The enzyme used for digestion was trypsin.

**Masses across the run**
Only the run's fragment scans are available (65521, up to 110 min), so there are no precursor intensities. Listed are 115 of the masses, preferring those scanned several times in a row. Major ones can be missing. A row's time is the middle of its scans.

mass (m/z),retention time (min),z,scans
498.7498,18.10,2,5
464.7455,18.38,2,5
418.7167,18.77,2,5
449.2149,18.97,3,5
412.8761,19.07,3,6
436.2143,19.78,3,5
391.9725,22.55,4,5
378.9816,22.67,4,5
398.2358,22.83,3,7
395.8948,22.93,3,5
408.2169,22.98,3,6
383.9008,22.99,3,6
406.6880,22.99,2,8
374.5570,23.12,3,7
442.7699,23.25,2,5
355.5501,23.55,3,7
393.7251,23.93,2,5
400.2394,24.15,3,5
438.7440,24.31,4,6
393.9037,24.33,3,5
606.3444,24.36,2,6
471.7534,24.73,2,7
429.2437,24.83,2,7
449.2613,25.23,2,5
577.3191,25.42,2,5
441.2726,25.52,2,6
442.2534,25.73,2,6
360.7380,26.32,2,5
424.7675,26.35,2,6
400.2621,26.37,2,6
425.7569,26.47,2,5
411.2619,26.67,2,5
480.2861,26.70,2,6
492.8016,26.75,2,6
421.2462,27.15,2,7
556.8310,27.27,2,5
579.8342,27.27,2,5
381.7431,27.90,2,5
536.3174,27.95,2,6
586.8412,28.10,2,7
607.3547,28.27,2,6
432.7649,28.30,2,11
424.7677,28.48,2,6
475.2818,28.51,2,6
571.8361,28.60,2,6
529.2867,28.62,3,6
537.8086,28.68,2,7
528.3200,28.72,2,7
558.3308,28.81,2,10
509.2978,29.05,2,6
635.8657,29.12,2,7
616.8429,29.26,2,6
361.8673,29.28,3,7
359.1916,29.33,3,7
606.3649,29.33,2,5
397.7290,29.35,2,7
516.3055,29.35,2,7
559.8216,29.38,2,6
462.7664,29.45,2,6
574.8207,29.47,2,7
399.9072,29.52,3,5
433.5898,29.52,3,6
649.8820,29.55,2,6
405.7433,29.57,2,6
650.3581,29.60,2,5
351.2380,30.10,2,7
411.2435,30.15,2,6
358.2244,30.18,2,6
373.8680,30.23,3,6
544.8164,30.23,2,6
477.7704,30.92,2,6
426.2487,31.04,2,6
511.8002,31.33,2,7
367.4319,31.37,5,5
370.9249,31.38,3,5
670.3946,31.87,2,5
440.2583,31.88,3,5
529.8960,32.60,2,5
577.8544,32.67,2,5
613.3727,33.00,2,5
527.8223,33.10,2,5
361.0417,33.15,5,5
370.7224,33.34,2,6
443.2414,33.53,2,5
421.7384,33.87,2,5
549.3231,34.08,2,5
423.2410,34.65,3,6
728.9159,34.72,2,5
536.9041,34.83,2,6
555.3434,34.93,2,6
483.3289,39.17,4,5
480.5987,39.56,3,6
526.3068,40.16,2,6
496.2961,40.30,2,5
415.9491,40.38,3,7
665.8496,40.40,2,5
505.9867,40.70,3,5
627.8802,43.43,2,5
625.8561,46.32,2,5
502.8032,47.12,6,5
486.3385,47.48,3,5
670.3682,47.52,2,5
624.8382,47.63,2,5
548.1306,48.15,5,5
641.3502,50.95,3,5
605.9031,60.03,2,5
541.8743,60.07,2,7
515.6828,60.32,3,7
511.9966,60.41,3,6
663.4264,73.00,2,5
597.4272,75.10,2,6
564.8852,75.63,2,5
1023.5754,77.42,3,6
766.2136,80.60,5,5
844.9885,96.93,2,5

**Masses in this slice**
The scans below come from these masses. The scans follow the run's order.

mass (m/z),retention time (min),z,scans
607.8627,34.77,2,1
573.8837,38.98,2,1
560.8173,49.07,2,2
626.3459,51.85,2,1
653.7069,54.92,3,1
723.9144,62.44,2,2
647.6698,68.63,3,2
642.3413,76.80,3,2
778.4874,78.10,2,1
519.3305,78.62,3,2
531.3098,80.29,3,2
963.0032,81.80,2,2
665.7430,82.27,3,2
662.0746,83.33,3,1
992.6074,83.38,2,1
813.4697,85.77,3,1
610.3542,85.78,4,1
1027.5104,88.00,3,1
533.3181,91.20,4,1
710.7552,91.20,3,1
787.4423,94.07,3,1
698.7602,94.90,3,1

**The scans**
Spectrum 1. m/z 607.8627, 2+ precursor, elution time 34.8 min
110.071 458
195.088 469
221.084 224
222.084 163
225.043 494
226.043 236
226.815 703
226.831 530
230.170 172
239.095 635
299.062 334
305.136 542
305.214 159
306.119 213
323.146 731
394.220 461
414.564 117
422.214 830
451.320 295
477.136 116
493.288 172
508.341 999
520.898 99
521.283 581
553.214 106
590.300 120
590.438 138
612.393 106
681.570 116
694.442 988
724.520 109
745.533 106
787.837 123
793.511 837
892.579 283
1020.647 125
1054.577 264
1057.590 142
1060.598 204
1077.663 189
Ions assigned: 451.320 y1 +K[+304.2071]; 508.341 y2 +G; 694.442 y4 +SV; 793.511 y5 +V; 892.579 y6 +V; 1077.663 y8 +GQ; 195.088 b2 +HG; 323.146 b3 +Q; 422.214 b4 +V; 521.283 b5 +V; 305.136 b3-H2O; 306.119 b3-NH3; 590.300 b6-H2O; 394.220 a4; 493.288 a5; 110.071 imm. H; 305.214 whole tag
Candidates, best first:
  HGQVVSVGK[+304.2071]: 99%

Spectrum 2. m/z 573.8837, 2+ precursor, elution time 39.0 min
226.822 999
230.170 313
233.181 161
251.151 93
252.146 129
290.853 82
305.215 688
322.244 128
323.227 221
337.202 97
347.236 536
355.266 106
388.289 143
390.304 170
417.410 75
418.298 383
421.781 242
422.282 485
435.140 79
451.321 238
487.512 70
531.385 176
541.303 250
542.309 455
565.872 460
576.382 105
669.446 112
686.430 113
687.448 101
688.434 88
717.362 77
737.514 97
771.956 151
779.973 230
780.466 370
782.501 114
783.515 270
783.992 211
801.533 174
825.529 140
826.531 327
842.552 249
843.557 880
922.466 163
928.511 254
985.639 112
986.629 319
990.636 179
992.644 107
Ions assigned: no assignments
Candidates, best first: unidentified

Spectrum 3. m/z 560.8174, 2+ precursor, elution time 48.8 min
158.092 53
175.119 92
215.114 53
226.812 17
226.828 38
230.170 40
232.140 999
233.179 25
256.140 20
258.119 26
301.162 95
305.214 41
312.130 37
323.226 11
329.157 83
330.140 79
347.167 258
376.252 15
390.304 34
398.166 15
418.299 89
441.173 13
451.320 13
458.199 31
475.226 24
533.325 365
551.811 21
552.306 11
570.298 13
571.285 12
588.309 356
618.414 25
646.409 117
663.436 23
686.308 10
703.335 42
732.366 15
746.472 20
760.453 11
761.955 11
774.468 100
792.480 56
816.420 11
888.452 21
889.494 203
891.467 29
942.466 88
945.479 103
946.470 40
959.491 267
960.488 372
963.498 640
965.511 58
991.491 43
Ions assigned: 175.119 y1 +R; 232.140 y2 +G; 347.167 y3 +N[+0.9840]; 475.226 y4 +Q; 588.309 y5 +L; 703.335 y6 +D; 418.299 b1 +[+304.2071]-L; 533.325 b2 +D; 646.409 b3 +L; 774.468 b4 +Q; 889.494 b5 +N[+0.9840]; 158.092 y1-NH3; 215.114 y2-NH3; 329.157 y3-H2O; 330.140 y3-NH3; 458.199 y4-NH3; 571.285 y5-NH3; 686.308 y6-NH3; 390.304 a1; 618.414 a3; 746.472 a4; 551.811 precursor-H2O(2+); 552.306 precursor-NH3(2+); 305.214 whole tag
Candidates, best first:
  [+304.2071]-LDLQN[+0.9840]GR: 99%

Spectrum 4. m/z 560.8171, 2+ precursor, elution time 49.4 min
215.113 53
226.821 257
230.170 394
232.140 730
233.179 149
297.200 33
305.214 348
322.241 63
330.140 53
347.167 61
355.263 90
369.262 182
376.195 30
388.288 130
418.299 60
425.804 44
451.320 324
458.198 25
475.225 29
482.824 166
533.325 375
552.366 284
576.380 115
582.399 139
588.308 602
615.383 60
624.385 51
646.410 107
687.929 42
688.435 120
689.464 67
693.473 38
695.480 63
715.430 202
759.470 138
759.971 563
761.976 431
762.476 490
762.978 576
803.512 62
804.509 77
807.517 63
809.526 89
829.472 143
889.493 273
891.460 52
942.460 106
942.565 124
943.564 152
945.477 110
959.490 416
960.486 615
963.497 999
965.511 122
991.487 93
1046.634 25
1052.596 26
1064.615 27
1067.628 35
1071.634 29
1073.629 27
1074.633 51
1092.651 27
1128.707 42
The same precursor as scan 3. The peaks in common include scan 3's b1, b2, b3, b5, y2, y3, y4 and y5.
Ions assigned: 232.140 y2 +GR; 347.167 y3 +N[+0.9840]; 475.225 y4 +Q; 588.308 y5 +L; 418.299 b1 +[+304.2071]-L; 533.325 b2 +D; 646.410 b3 +L; 889.493 b5 +QN[+0.9840]; 215.113 y2-NH3; 330.140 y3-NH3; 458.198 y4-NH3; 305.214 whole tag
Candidates, best first:
  [+304.2071]-LDLQN[+0.9840]GR: 99%

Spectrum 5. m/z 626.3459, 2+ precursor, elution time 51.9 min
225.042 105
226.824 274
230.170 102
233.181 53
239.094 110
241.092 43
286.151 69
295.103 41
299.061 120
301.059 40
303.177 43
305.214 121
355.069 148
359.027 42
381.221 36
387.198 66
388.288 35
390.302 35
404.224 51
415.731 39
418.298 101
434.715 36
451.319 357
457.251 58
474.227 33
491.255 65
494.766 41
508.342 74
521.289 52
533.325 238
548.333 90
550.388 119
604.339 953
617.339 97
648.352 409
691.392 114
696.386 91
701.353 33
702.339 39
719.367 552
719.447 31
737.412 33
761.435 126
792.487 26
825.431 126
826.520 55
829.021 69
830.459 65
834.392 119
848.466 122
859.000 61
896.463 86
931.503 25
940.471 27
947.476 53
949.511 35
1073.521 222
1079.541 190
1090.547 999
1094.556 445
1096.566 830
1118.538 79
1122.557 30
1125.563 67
Ions assigned: 303.177 y3 +GAR; 404.224 y4 +T; 491.255 y5 +S; 604.339 y6 +L; 719.367 y7 +D; 834.392 y8 +D; 418.298 b1 +[+304.2071]-L; 533.325 b2 +D; 648.352 b3 +D; 761.435 b4 +L; 848.466 b5 +S; 949.511 b6 +T; 286.151 y3-NH3; 387.198 y4-NH3; 474.227 y5-NH3; 701.353 y7-H2O; 702.339 y7-NH3; 830.459 b5-H2O; 931.503 b6-H2O; 390.302 a1; 617.339 precursor-H2O(2+); 305.214 whole tag
Candidates, best first:
  [+304.2071]-LDDLSTGAR: 99%
Another precursor seems to contribute: [+304.2071]-VEYEATSGGGAVK[+304.2071], 3+, precursor 626.02. Ions: 451.319 y1; 550.388 y2; 696.386 b3; 792.487 y6; 825.431 b4; 896.463 b5

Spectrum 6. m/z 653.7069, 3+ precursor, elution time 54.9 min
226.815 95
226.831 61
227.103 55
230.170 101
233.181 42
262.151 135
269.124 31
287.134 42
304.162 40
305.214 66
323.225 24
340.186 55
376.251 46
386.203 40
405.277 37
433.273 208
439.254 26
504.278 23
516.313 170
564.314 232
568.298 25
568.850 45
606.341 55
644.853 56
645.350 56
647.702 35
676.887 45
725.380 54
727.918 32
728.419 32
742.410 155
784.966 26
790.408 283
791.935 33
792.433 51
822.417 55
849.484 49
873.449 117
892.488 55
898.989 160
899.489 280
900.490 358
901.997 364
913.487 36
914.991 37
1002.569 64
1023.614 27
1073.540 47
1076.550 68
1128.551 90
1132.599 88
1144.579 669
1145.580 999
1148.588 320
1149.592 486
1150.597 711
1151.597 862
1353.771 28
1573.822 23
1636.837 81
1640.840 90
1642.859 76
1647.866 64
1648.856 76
Ions assigned: 262.151 y2 +SR; 504.278 y4 +LE; 1023.614 y6 +SK[+304.2071]; 568.850 y7(2+) +I; 676.887 y9(2+) +SE; 791.935 y11(2+) +TE; 376.251 b1 +[+304.2071]-A; 606.341 b3 +TE; 822.417 b5 +SE; 727.918 b8(2+) +ISK[+304.2071]; 892.488 b11(2+) +LES; 647.702 precursor-NH3(3+); 305.214 whole tag; 728.419 b8(2+)+i; 792.433 y11(2+)+i
Candidates, best first:
  [+304.2071]-ATESEISK[+304.2071]LESR picked at isotope +1: 80%

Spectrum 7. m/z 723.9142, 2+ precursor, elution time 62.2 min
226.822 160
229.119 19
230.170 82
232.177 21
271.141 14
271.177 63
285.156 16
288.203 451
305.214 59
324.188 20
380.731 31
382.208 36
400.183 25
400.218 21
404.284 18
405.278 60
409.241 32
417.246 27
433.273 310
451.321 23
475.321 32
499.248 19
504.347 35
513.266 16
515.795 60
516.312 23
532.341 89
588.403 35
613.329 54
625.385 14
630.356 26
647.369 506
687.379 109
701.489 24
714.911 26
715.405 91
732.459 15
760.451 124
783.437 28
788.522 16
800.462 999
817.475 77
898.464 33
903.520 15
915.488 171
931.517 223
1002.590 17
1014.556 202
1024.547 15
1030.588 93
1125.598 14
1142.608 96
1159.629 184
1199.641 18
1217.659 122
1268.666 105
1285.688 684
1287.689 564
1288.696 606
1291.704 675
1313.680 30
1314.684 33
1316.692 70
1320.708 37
Ions assigned: 288.203 y2 +LR; 417.246 y3 +E; 516.312 y4 +V; 630.356 y5 +N; 687.379 y6 +G; 800.462 y7 +I; 915.488 y8 +D; 1014.556 y9 +V; 433.273 b1 +[+304.2071]-Q; 532.341 b2 +V; 647.369 b3 +D; 760.451 b4 +I; 817.475 b5 +G; 931.517 b6 +N; 1030.588 b7 +V; 1159.629 b8 +E; 271.177 y2-NH3; 400.218 y3-NH3; 613.329 y5-NH3; 783.437 y7-NH3; 898.464 y8-NH3; 1142.608 b8-NH3; 405.278 a1; 504.347 a2; 732.459 a4; 903.520 a6; 1002.590 a7; 714.911 precursor-H2O(2+); 715.405 precursor-NH3(2+); 229.119 int. DI; 271.141 int. GNV; 285.156 int. IGN; 400.183 int. DIGN; 305.214 whole tag
Candidates, best first:
  [+304.2071]-QVDIGNVELR: 99%

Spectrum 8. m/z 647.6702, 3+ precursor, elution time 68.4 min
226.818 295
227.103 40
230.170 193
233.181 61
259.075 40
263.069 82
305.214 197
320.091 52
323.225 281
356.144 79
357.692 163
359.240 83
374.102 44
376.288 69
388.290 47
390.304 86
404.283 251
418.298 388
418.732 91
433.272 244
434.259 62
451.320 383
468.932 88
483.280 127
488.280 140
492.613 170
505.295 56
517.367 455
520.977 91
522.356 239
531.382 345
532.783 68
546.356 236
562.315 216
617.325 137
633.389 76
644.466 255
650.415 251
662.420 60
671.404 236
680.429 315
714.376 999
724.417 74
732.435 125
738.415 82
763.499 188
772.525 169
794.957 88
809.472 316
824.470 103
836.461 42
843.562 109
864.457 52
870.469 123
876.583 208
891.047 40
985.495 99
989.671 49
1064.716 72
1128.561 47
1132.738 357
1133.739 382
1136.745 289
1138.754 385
Ions assigned: 359.240 y3 +LAR; 488.280 y4 +E; 617.325 y5 +E; 714.376 y6 +P; 357.692 y6(2+); 870.469 y8 +GV; 985.495 y9 +D; 404.283 b1 +[+304.2071]-V; 517.367 b2 +L; 680.429 b3 +Y; 809.472 b4 +E; 1128.561 b7 +M[+15.9949]DG; 662.420 b3-H2O; 376.288 a1; 320.091 int. M[+15.9949]DG; 356.144 int. PEE; 305.214 whole tag
Candidates, best first:
  [+304.2071]-VLYEM[+15.9949]DGVPEELAR: 99%

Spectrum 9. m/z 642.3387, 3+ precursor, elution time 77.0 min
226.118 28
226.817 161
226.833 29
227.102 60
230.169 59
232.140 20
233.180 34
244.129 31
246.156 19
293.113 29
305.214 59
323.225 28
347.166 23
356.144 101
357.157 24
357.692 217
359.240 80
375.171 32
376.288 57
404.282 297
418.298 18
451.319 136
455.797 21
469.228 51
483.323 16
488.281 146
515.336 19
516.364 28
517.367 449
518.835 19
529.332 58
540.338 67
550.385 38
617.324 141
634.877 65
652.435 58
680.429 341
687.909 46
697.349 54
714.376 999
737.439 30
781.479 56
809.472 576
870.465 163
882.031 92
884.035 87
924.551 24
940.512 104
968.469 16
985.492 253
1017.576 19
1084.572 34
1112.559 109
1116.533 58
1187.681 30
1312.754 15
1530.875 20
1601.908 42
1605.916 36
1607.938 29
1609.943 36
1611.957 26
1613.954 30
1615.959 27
Against scan 8, this peptide measures about 15.99 Da lighter. Recurring here: that scan's b4, y3, y4, y5, y6, y6(2+), y8 and y9. Moved by the same mass: scan 8's b7 to 1112.559.
Ions assigned: 246.156 y2 +AR; 359.240 y3 +L; 488.281 y4 +E; 617.324 y5 +E; 714.376 y6 +P; 357.692 y6(2+); 870.465 y8 +GV; 985.492 y9 +D; 1116.533 y10 +M; 404.282 b1 +[+304.2071]-V; 517.367 b2 +L; 680.429 b3 +Y; 809.472 b4 +E; 940.512 b5 +M; 1112.559 b7 +DG; 697.349 y6-NH3; 968.469 y9-NH3; 376.288 a1; 652.435 a3; 781.479 a4; 1084.572 a7; 227.102 int. PE; 293.113 int. YE; 356.144 int. PEE; 469.228 int. PEEL; 305.214 whole tag
Candidates, best first:
  [+304.2071]-VLYEMDGVPEELAR: 99%

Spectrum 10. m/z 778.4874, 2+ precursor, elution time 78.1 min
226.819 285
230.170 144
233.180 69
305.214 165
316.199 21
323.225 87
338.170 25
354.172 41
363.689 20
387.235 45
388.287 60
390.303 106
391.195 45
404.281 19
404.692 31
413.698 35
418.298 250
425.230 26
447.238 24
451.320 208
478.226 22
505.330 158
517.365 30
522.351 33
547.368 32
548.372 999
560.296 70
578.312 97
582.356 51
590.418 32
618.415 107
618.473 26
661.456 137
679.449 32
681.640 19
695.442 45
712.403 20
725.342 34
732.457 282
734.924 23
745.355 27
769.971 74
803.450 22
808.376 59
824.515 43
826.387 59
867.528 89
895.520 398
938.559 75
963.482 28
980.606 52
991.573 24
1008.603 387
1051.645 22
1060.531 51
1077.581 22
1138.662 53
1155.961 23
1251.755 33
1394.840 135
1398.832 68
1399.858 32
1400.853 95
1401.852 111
Ions assigned: 451.320 y1 +K[+304.2071]; 548.372 y2 +P; 661.456 y3 +L; 824.515 y4 +Y; 938.559 y5 +N; 1051.645 y6 +L; 418.298 b1 +[+304.2071]-L; 505.330 b2 +S; 618.415 b3 +L; 732.457 b4 +N; 895.520 b5 +Y; 1008.603 b6 +L; 991.573 b6-NH3; 390.303 a1; 590.418 a3; 867.528 a5; 980.606 a6; 769.971 precursor-NH3(2+); 391.195 int. LNY; 478.226 int. SLNY; 305.214 whole tag
Candidates, best first:
  [+304.2071]-LSLNYLPK[+304.2071]: 99%

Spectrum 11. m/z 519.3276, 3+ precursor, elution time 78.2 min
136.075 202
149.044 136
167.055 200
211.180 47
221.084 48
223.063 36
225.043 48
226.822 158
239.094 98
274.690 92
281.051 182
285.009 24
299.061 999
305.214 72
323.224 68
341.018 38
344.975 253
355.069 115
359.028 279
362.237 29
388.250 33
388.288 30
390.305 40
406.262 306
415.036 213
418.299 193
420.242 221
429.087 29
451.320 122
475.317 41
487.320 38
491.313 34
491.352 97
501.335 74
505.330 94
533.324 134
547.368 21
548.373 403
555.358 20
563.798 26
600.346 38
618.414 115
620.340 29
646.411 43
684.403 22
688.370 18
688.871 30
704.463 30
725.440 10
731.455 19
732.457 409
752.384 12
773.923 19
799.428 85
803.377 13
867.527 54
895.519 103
Same neutral mass as scan 10, in a different charge state and at about the same time. Shared peaks include scan 10's b1, b2, b3, b4, b5, y1 and y2.
Ions assigned: 451.320 y1 +K[+304.2071]; 548.373 y2 +P; 274.690 y2(2+); 418.299 b1 +[+304.2071]-L; 505.330 b2 +S; 618.414 b3 +L; 732.457 b4 +N; 895.519 b5 +Y; 487.320 b2-H2O; 390.305 a1; 704.463 a4; 867.527 a5; 136.075 imm. Y; 305.214 whole tag
Candidates, best first:
  [+304.2071]-LSLNYLPK[+304.2071]: 99%

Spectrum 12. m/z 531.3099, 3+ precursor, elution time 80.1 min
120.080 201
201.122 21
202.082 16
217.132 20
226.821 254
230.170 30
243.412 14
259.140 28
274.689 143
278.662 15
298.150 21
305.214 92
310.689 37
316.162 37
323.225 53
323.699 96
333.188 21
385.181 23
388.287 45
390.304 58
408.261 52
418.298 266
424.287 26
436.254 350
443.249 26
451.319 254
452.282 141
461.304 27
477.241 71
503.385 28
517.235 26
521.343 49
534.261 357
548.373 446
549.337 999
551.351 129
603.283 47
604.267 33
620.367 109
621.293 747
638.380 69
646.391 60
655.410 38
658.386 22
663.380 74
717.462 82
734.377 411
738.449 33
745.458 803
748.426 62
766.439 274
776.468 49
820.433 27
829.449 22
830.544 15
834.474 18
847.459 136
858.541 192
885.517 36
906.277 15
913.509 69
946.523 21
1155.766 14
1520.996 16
Ions assigned: 333.188 y3 +GTR; 477.241 y5 +GS; 534.261 y6 +G; 621.293 y7 +S; 734.377 y8 +L; 847.459 y9 +I; 946.523 y10 +V; 436.254 b1 +[+304.2071]-M; 549.337 b2 +I; 646.391 b3 +P; 745.458 b4 +V; 858.541 b5 +I; 259.140 y2-NH3; 316.162 y3-NH3; 517.235 y6-NH3; 603.283 y7-H2O; 604.267 y7-NH3; 829.449 y9-H2O; 408.261 a1; 521.343 a2; 717.462 a4; 830.544 a5; 201.122 int. LS; 202.082 int. SGG; 305.214 whole tag
Candidates, best first:
  [+304.2071]-MIPVILSGGSGTR: 99%

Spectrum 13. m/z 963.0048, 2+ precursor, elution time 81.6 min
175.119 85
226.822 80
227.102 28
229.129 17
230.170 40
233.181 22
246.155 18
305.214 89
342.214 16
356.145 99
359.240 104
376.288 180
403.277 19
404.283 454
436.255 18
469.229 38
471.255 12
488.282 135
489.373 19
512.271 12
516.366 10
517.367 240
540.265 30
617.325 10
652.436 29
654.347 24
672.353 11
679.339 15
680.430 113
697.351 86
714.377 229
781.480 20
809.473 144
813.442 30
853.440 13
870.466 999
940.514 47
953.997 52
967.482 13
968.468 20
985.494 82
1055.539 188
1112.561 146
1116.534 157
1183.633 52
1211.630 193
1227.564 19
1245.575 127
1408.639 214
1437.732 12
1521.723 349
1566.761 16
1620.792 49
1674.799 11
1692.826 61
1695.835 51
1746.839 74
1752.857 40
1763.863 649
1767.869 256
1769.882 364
The same neutral mass as scan 9, in a different charge state, but 5 min later. The peaks in common include scan 9's y2, y3, y4, y5, y6, y8, y9 and y10.
Ions assigned: 175.119 y1 +R; 246.155 y2 +A; 359.240 y3 +L; 488.282 y4 +E; 617.325 y5 +E; 714.377 y6 +P; 813.442 y7 +V; 870.466 y8 +G; 985.494 y9 +D; 1116.534 y10 +M; 1245.575 y11 +E; 1408.639 y12 +Y; 1521.723 y13 +L; 404.283 b1 +[+304.2071]-V; 517.367 b2 +L; 680.430 b3 +Y; 809.473 b4 +E; 940.514 b5 +M; 1055.539 b6 +D; 1112.561 b7 +G; 1211.630 b8 +V; 1437.732 b10 +PE; 1566.761 b11 +E; 229.129 y2-NH3; 342.214 y3-NH3; 471.255 y4-NH3; 697.351 y6-NH3; 853.440 y8-NH3; 967.482 y9-H2O; 968.468 y9-NH3; 1227.564 y11-H2O; 376.288 a1; 489.373 a2; 652.436 a3; 781.480 a4; 1183.633 a8; 953.997 precursor-H2O(2+); 227.102 int. PE; 356.145 int. PEE; 469.229 int. PEEL; 540.265 int. PEELA; 305.214 whole tag
Candidates, best first:
  [+304.2071]-VLYEMDGVPEELAR: 99%

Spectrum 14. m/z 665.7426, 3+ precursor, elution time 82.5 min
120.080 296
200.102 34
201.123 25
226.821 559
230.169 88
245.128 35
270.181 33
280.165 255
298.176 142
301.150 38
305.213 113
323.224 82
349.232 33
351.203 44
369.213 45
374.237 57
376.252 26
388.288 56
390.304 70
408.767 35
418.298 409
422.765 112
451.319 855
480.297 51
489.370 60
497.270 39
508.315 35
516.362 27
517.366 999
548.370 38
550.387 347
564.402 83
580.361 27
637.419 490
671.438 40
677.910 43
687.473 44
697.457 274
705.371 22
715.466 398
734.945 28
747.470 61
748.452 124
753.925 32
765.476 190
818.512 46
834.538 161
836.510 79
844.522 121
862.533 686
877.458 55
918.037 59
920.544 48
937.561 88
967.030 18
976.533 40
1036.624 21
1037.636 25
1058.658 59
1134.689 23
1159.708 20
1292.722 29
Ions assigned: 451.319 y1 +K[+304.2071]; 550.387 y2 +V; 637.419 y3 +S; 765.476 y4 +Q; 836.510 y5 +A; 937.561 y6 +T; 1036.624 y7 +V; 418.298 b1 +[+304.2071]-L; 517.366 b2 +V; 715.466 b4 +PT; 862.533 b5 +F; 1058.658 b7 +PV; 1159.708 b8 +T; 747.470 y4-H2O; 748.452 y4-NH3; 374.237 y4-H2O(2+); 697.457 b4-H2O; 844.522 b5-H2O; 390.304 a1; 489.370 a2; 687.473 a4; 834.538 a5; 200.102 int. AQ; 201.123 int. VT; 245.128 int. FP; 280.165 int. VPT-H2O; 298.176 int. VPT; 301.150 int. TAQ; 369.213 int. PVTA; 497.270 int. PVTAQ; 120.080 imm. F; 305.213 whole tag; 1037.636 y7+i
Candidates, best first:
  [+304.2071]-LVPTFPVTAQSVK[+304.2071]: 99%

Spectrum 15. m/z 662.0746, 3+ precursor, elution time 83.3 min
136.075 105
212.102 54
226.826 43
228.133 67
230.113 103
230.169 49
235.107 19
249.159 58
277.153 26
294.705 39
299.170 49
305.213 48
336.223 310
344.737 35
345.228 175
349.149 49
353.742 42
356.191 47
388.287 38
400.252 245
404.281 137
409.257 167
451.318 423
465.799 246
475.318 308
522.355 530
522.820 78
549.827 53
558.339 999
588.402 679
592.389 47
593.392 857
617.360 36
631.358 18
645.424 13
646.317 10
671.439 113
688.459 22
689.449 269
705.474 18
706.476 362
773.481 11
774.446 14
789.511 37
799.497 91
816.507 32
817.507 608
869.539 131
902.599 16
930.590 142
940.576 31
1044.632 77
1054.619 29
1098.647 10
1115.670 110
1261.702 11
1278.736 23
Ions assigned: 451.318 y1 +K[+304.2071]; 522.355 y2 +A; 593.392 y3 +A; 706.476 y4 +I; 353.742 y4(2+); 869.539 y5 +Y; 940.576 y6 +A; 1054.619 y7 +N; 404.281 b1 +[+304.2071]-V; 475.318 b2 +A; 588.402 b3 +I; 689.449 b4 +T; 817.507 b5 +Q; 930.590 b6 +L; 1044.632 b7 +N; 1115.670 b8 +A; 1278.736 b9 +Y; 345.228 y4-NH3(2+); 671.439 b4-H2O; 799.497 b5-H2O; 1098.647 b8-NH3; 1261.702 b9-NH3; 789.511 a5; 902.599 a6; 212.102 int. TQ-H2O; 228.133 int. LN; 230.113 int. TQ; 235.107 int. AY; 249.159 int. YI-CO; 277.153 int. YI; 299.170 int. LNA; 349.149 int. NAY; 356.191 int. QLN; 136.075 imm. Y; 305.213 whole tag
Candidates, best first:
  [+304.2071]-VAITQLNAYIAAK[+304.2071]: 99%

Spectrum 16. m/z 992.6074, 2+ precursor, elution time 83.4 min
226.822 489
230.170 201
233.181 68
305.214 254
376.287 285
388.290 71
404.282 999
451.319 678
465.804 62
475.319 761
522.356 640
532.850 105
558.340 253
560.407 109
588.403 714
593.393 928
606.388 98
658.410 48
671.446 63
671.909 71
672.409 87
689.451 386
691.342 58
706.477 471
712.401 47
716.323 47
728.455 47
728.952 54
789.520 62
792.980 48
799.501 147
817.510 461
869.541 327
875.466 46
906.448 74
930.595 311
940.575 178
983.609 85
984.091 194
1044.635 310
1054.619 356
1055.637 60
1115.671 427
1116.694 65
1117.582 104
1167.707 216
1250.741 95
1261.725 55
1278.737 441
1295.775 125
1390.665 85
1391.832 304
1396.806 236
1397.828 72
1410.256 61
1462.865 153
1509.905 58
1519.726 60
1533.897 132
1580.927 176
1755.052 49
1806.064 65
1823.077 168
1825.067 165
The same neutral mass as scan 15, at another charge and at about the same time. Shared peaks include scan 15's b9, y1, y2, y3, y4, y5, y6 and y7.
Ions assigned: 451.319 y1 +K[+304.2071]; 522.356 y2 +A; 593.393 y3 +A; 706.477 y4 +I; 869.541 y5 +Y; 940.575 y6 +A; 1054.619 y7 +N; 1167.707 y8 +L; 1396.806 y10 +TQ; 1509.905 y11 +I; 1580.927 y12 +A; 404.282 b1 +[+304.2071]-V; 475.319 b2 +A; 588.403 b3 +I; 689.451 b4 +T; 817.510 b5 +Q; 930.595 b6 +L; 1044.635 b7 +N; 1115.671 b8 +A; 1278.737 b9 +Y; 1391.832 b10 +I; 1462.865 b11 +A; 1533.897 b12 +A; 671.446 b4-H2O; 799.501 b5-H2O; 376.287 a1; 560.407 a3; 1250.741 a9; 983.609 precursor-H2O(2+); 984.091 precursor-NH3(2+); 305.214 whole tag
Candidates, best first:
  [+304.2071]-VAITQLNAYIAAK[+304.2071]: 99%

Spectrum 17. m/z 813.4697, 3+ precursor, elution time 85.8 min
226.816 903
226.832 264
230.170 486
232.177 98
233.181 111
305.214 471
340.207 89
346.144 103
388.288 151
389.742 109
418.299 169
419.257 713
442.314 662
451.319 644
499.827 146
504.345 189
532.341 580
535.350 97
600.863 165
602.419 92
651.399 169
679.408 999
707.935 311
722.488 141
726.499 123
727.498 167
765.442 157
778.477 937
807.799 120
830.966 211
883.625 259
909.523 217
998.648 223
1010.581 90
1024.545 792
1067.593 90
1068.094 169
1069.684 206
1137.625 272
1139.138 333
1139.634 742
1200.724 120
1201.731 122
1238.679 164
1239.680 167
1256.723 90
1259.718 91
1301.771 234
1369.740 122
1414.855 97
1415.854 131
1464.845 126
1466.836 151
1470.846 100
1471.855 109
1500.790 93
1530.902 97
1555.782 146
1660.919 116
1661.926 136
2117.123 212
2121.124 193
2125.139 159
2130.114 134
Ions assigned: 451.319 y1 +K[+304.2071]; 883.625 y2 +K[+304.2071]; 442.314 y2(2+); 998.648 y3 +D; 499.827 y3(2+); 1069.684 y4 +A; 535.350 y4(2+); 1200.724 y5 +M; 600.863 y5(2+); 1301.771 y6 +T; 1414.855 y7 +L; 707.935 y7(2+); 765.442 y8(2+) +D; 1660.919 y9 +M; 830.966 y9(2+); 1010.581 y12(2+) +LFV; 419.257 b1 +[+304.2071]-N; 532.341 b2 +L; 679.408 b3 +F; 778.477 b4 +V; 909.523 b5 +M; 1024.545 b6 +D; 1137.625 b7 +L; 1238.679 b8 +T; 1555.782 b11 +MAD; 504.345 a2; 807.799 precursor-NH3(3+); 346.144 int. VMD; 305.214 whole tag; 1201.731 y5+i; 1239.680 b8+i; 1415.854 y7+i; 1661.926 y9+i
Candidates, best first:
  [+304.2071]-NLFVMDLTMADK[+304.2071]K[+304.2071]: 99%

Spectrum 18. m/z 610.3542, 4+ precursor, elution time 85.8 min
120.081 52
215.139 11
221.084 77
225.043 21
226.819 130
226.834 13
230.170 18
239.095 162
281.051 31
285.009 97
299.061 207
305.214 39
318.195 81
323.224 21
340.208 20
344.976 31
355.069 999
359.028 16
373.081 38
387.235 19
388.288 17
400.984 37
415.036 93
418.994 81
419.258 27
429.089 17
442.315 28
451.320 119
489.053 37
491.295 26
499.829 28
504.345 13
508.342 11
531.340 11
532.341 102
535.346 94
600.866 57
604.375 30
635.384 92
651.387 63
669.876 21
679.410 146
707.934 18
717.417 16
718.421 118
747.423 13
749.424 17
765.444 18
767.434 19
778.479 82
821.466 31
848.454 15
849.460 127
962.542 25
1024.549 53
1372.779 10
Same neutral mass as scan 17, in a different charge state and at about the same time. The peaks in common include that scan's b6, y1, y2(2+), y3(2+), y4(2+), y5(2+), y7(2+) and y8(2+).
Ions assigned: 451.320 y1 +K[+304.2071]; 442.315 y2(2+) +K[+304.2071]; 499.829 y3(2+) +D; 535.346 y4(2+) +A; 600.866 y5(2+) +M; 651.387 y6(2+) +T; 707.934 y7(2+) +L; 765.444 y8(2+) +D; 419.258 b1 +[+304.2071]-N; 532.341 b2 +L; 679.410 b3 +F; 778.479 b4 +V; 1024.549 b6 +MD; 504.345 a2; 120.081 imm. F; 305.214 whole tag
Candidates, best first:
  [+304.2071]-NLFVMDLTMADK[+304.2071]K[+304.2071]: 99%

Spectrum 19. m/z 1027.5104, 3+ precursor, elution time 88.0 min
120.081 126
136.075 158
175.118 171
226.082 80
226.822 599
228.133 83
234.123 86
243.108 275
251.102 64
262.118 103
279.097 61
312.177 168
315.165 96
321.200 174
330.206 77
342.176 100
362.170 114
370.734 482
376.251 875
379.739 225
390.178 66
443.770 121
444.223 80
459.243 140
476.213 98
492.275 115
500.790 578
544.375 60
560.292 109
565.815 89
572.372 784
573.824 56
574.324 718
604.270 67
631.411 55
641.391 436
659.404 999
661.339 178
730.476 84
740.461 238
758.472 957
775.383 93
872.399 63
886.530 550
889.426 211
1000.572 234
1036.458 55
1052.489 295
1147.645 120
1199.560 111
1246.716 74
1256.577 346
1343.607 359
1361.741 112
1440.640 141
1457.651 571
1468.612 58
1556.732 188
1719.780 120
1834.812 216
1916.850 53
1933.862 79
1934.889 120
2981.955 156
Ions assigned: 175.118 y1 +R; 312.177 y2 +H; 459.243 y3 +F; 560.292 y4 +T; 661.339 y5 +T; 775.383 y6 +N; 889.426 y7 +N; 1052.489 y8 +Y; 1199.560 y9 +F; 1256.577 y10 +G; 1343.607 y11 +S; 1457.651 y12 +N; 1556.732 y13 +V; 1719.780 y14 +Y; 1834.812 y15 +D; 1933.862 y16 +V; 376.251 b1 +[+304.2071]-A; 572.372 b3 +PV; 659.404 b4 +S; 758.472 b5 +V; 886.530 b6 +Q; 1000.572 b7 +N; 1147.645 b8 +F; 1246.716 b9 +V; 1361.741 b10 +D; 872.399 y7-NH3; 1916.850 y16-NH3; 641.391 b4-H2O; 740.461 b5-H2O; 544.375 a3; 631.411 a4; 730.476 a5; 228.133 int. VQ; 234.123 int. NF-CO; 243.108 int. QN; 251.102 int. DY-CO; 262.118 int. NF; 279.097 int. DY; 315.165 int. SVQ; 342.176 int. VQN; 362.170 int. FVD; 390.178 int. QNF; 476.213 int. NFVD; 120.081 imm. F; 136.075 imm. Y
Candidates, best first:
  [+304.2071]-APVSVQNFVDYVNSGFYNNTTFHR: 99%

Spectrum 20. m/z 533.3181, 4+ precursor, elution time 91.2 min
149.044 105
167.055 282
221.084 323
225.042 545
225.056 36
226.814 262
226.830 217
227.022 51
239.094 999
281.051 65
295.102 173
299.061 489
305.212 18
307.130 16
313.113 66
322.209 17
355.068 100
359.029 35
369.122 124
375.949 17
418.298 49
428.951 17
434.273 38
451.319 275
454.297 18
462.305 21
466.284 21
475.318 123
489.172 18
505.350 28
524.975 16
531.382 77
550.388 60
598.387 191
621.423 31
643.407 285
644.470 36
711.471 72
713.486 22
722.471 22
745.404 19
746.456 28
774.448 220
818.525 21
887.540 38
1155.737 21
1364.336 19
Ions assigned: 451.319 y1 +K[+304.2071]; 550.388 y2 +V; 621.423 y3 +A; 722.471 y4 +T; 418.298 b1 +[+304.2071]-I; 531.382 b2 +L; 644.470 b3 +L; 818.525 b5 +SS; 713.486 b4-H2O; 305.212 whole tag
Candidates, best first:
  [+304.2071]-ILLSSMMGSAITAVK[+304.2071]: 90%

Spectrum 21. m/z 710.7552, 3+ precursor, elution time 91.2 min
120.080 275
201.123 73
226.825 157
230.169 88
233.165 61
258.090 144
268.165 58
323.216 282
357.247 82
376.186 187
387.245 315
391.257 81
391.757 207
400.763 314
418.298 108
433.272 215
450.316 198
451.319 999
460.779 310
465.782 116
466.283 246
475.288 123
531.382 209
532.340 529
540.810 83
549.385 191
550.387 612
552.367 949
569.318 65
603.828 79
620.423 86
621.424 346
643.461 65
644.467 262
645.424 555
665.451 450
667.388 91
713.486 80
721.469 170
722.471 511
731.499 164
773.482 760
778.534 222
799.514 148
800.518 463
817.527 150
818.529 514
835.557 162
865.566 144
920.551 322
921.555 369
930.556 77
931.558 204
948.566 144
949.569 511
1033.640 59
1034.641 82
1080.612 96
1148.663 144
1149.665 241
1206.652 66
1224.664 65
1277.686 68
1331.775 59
The same neutral mass as scan 20, in a different charge state and at about the same time. Recurring here: scan 20's b1, b2, b3, b5, y1, y2, y3 and y4.
Ions assigned: 451.319 y1 +K[+304.2071]; 550.387 y2 +V; 621.424 y3 +A; 722.471 y4 +T; 835.557 y5 +I; 418.298 b1 +[+304.2071]-I; 531.382 b2 +L; 644.467 b3 +L; 731.499 b4 +S; 818.529 b5 +S; 949.569 b6 +M; 1080.612 b7 +M; 1224.664 b9 +GS; 713.486 b4-H2O; 800.518 b5-H2O; 931.558 b6-H2O; 1206.652 b9-H2O; 1277.686 b10-H2O
Candidates, best first:
  [+304.2071]-ILLSSMMGSAITAVK[+304.2071]: 99%

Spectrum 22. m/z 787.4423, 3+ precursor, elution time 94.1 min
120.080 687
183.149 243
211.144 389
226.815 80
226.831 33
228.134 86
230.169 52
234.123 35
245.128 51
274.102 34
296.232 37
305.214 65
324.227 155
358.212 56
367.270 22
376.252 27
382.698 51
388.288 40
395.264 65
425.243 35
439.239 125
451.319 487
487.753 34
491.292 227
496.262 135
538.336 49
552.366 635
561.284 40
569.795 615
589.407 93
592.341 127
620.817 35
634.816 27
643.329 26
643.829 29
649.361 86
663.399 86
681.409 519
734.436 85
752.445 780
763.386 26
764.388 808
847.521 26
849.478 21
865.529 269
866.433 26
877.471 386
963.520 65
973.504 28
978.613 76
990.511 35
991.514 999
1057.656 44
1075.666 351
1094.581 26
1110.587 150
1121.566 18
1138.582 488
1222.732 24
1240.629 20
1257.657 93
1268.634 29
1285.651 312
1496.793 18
Ions assigned: 451.319 y1 +K[+304.2071]; 552.366 y2 +T; 681.409 y3 +E; 752.445 y4 +A; 865.529 y5 +I; 978.613 y6 +L; 1075.666 y7 +P; 538.336 y7(2+); 1222.732 y8 +F; 491.292 b1 +[+304.2071]-W; 592.341 b2 +T; 649.361 b3 +G; 764.388 b4 +D; 877.471 b5 +L; 991.514 b6 +N; 1138.582 b7 +F; 1285.651 b8 +F; 663.399 y3-H2O; 734.436 y4-H2O; 847.521 y5-H2O; 1057.656 y7-H2O; 973.504 b6-H2O; 1121.566 b7-NH3; 1268.634 b8-NH3; 849.478 a5; 963.520 a6; 1110.587 a7; 1257.657 a8; 183.149 int. PL-CO; 211.144 int. PL; 228.134 int. LN; 245.128 int. FP; 274.102 int. TGD; 324.227 int. PLI; 358.212 int. FPL; 395.264 int. PLIA; 120.080 imm. F; 305.214 whole tag
Candidates, best first:
  [+304.2071]-WTGDLNFFPLIAETK[+304.2071]: 99%

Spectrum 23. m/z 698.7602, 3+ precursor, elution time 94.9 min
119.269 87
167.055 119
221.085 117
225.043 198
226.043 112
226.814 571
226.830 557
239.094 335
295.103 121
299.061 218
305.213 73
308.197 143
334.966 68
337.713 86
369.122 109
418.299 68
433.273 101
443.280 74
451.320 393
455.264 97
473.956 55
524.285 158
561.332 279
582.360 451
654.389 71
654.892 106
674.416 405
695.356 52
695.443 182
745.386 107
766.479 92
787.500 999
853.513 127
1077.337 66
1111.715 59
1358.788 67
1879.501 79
Ions assigned: 451.320 y1 +K[+304.2071]; 582.360 y2 +M; 695.443 y3 +L; 766.479 y4 +A; 853.513 y5 +S; 654.389 y9(2+); 433.273 b1 +[+304.2071]-Q; 561.332 b2 +Q; 674.416 b3 +L; 787.500 b4 +L; 308.197 int. LPP; 455.264 int. PPLF; 305.213 whole tag; 654.892 y9(2+)+i
Candidates, best first:
  [+304.2071]-QQLLPPLFSALMK[+304.2071]: 99%

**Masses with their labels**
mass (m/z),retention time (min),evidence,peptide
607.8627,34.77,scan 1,HGQVVSVGK[+304.2071]
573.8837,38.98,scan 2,not assigned
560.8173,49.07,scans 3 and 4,[+304.2071]-LDLQN[+0.9840]GR
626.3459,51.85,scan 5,[+304.2071]-LDDLSTGAR
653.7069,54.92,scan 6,[+304.2071]-ATESEISK[+304.2071]LESR picked at isotope +1 (uncertain)
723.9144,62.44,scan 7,[+304.2071]-QVDIGNVELR
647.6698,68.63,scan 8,[+304.2071]-VLYEM[+15.9949]DGVPEELAR
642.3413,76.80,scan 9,[+304.2071]-VLYEMDGVPEELAR
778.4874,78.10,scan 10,[+304.2071]-LSLNYLPK[+304.2071]
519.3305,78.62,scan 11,[+304.2071]-LSLNYLPK[+304.2071]
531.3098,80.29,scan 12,[+304.2071]-MIPVILSGGSGTR
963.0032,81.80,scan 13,[+304.2071]-VLYEMDGVPEELAR
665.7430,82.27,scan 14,[+304.2071]-LVPTFPVTAQSVK[+304.2071]
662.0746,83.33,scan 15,[+304.2071]-VAITQLNAYIAAK[+304.2071]
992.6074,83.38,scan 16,[+304.2071]-VAITQLNAYIAAK[+304.2071]
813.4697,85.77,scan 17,[+304.2071]-NLFVMDLTMADK[+304.2071]K[+304.2071]
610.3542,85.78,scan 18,[+304.2071]-NLFVMDLTMADK[+304.2071]K[+304.2071]
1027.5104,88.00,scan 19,[+304.2071]-APVSVQNFVDYVNSGFYNNTTFHR
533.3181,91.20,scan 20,[+304.2071]-ILLSSMMGSAITAVK[+304.2071]
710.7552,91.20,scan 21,[+304.2071]-ILLSSMMGSAITAVK[+304.2071]
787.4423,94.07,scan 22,[+304.2071]-WTGDLNFFPLIAETK[+304.2071]
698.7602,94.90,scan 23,[+304.2071]-QQLLPPLFSALMK[+304.2071]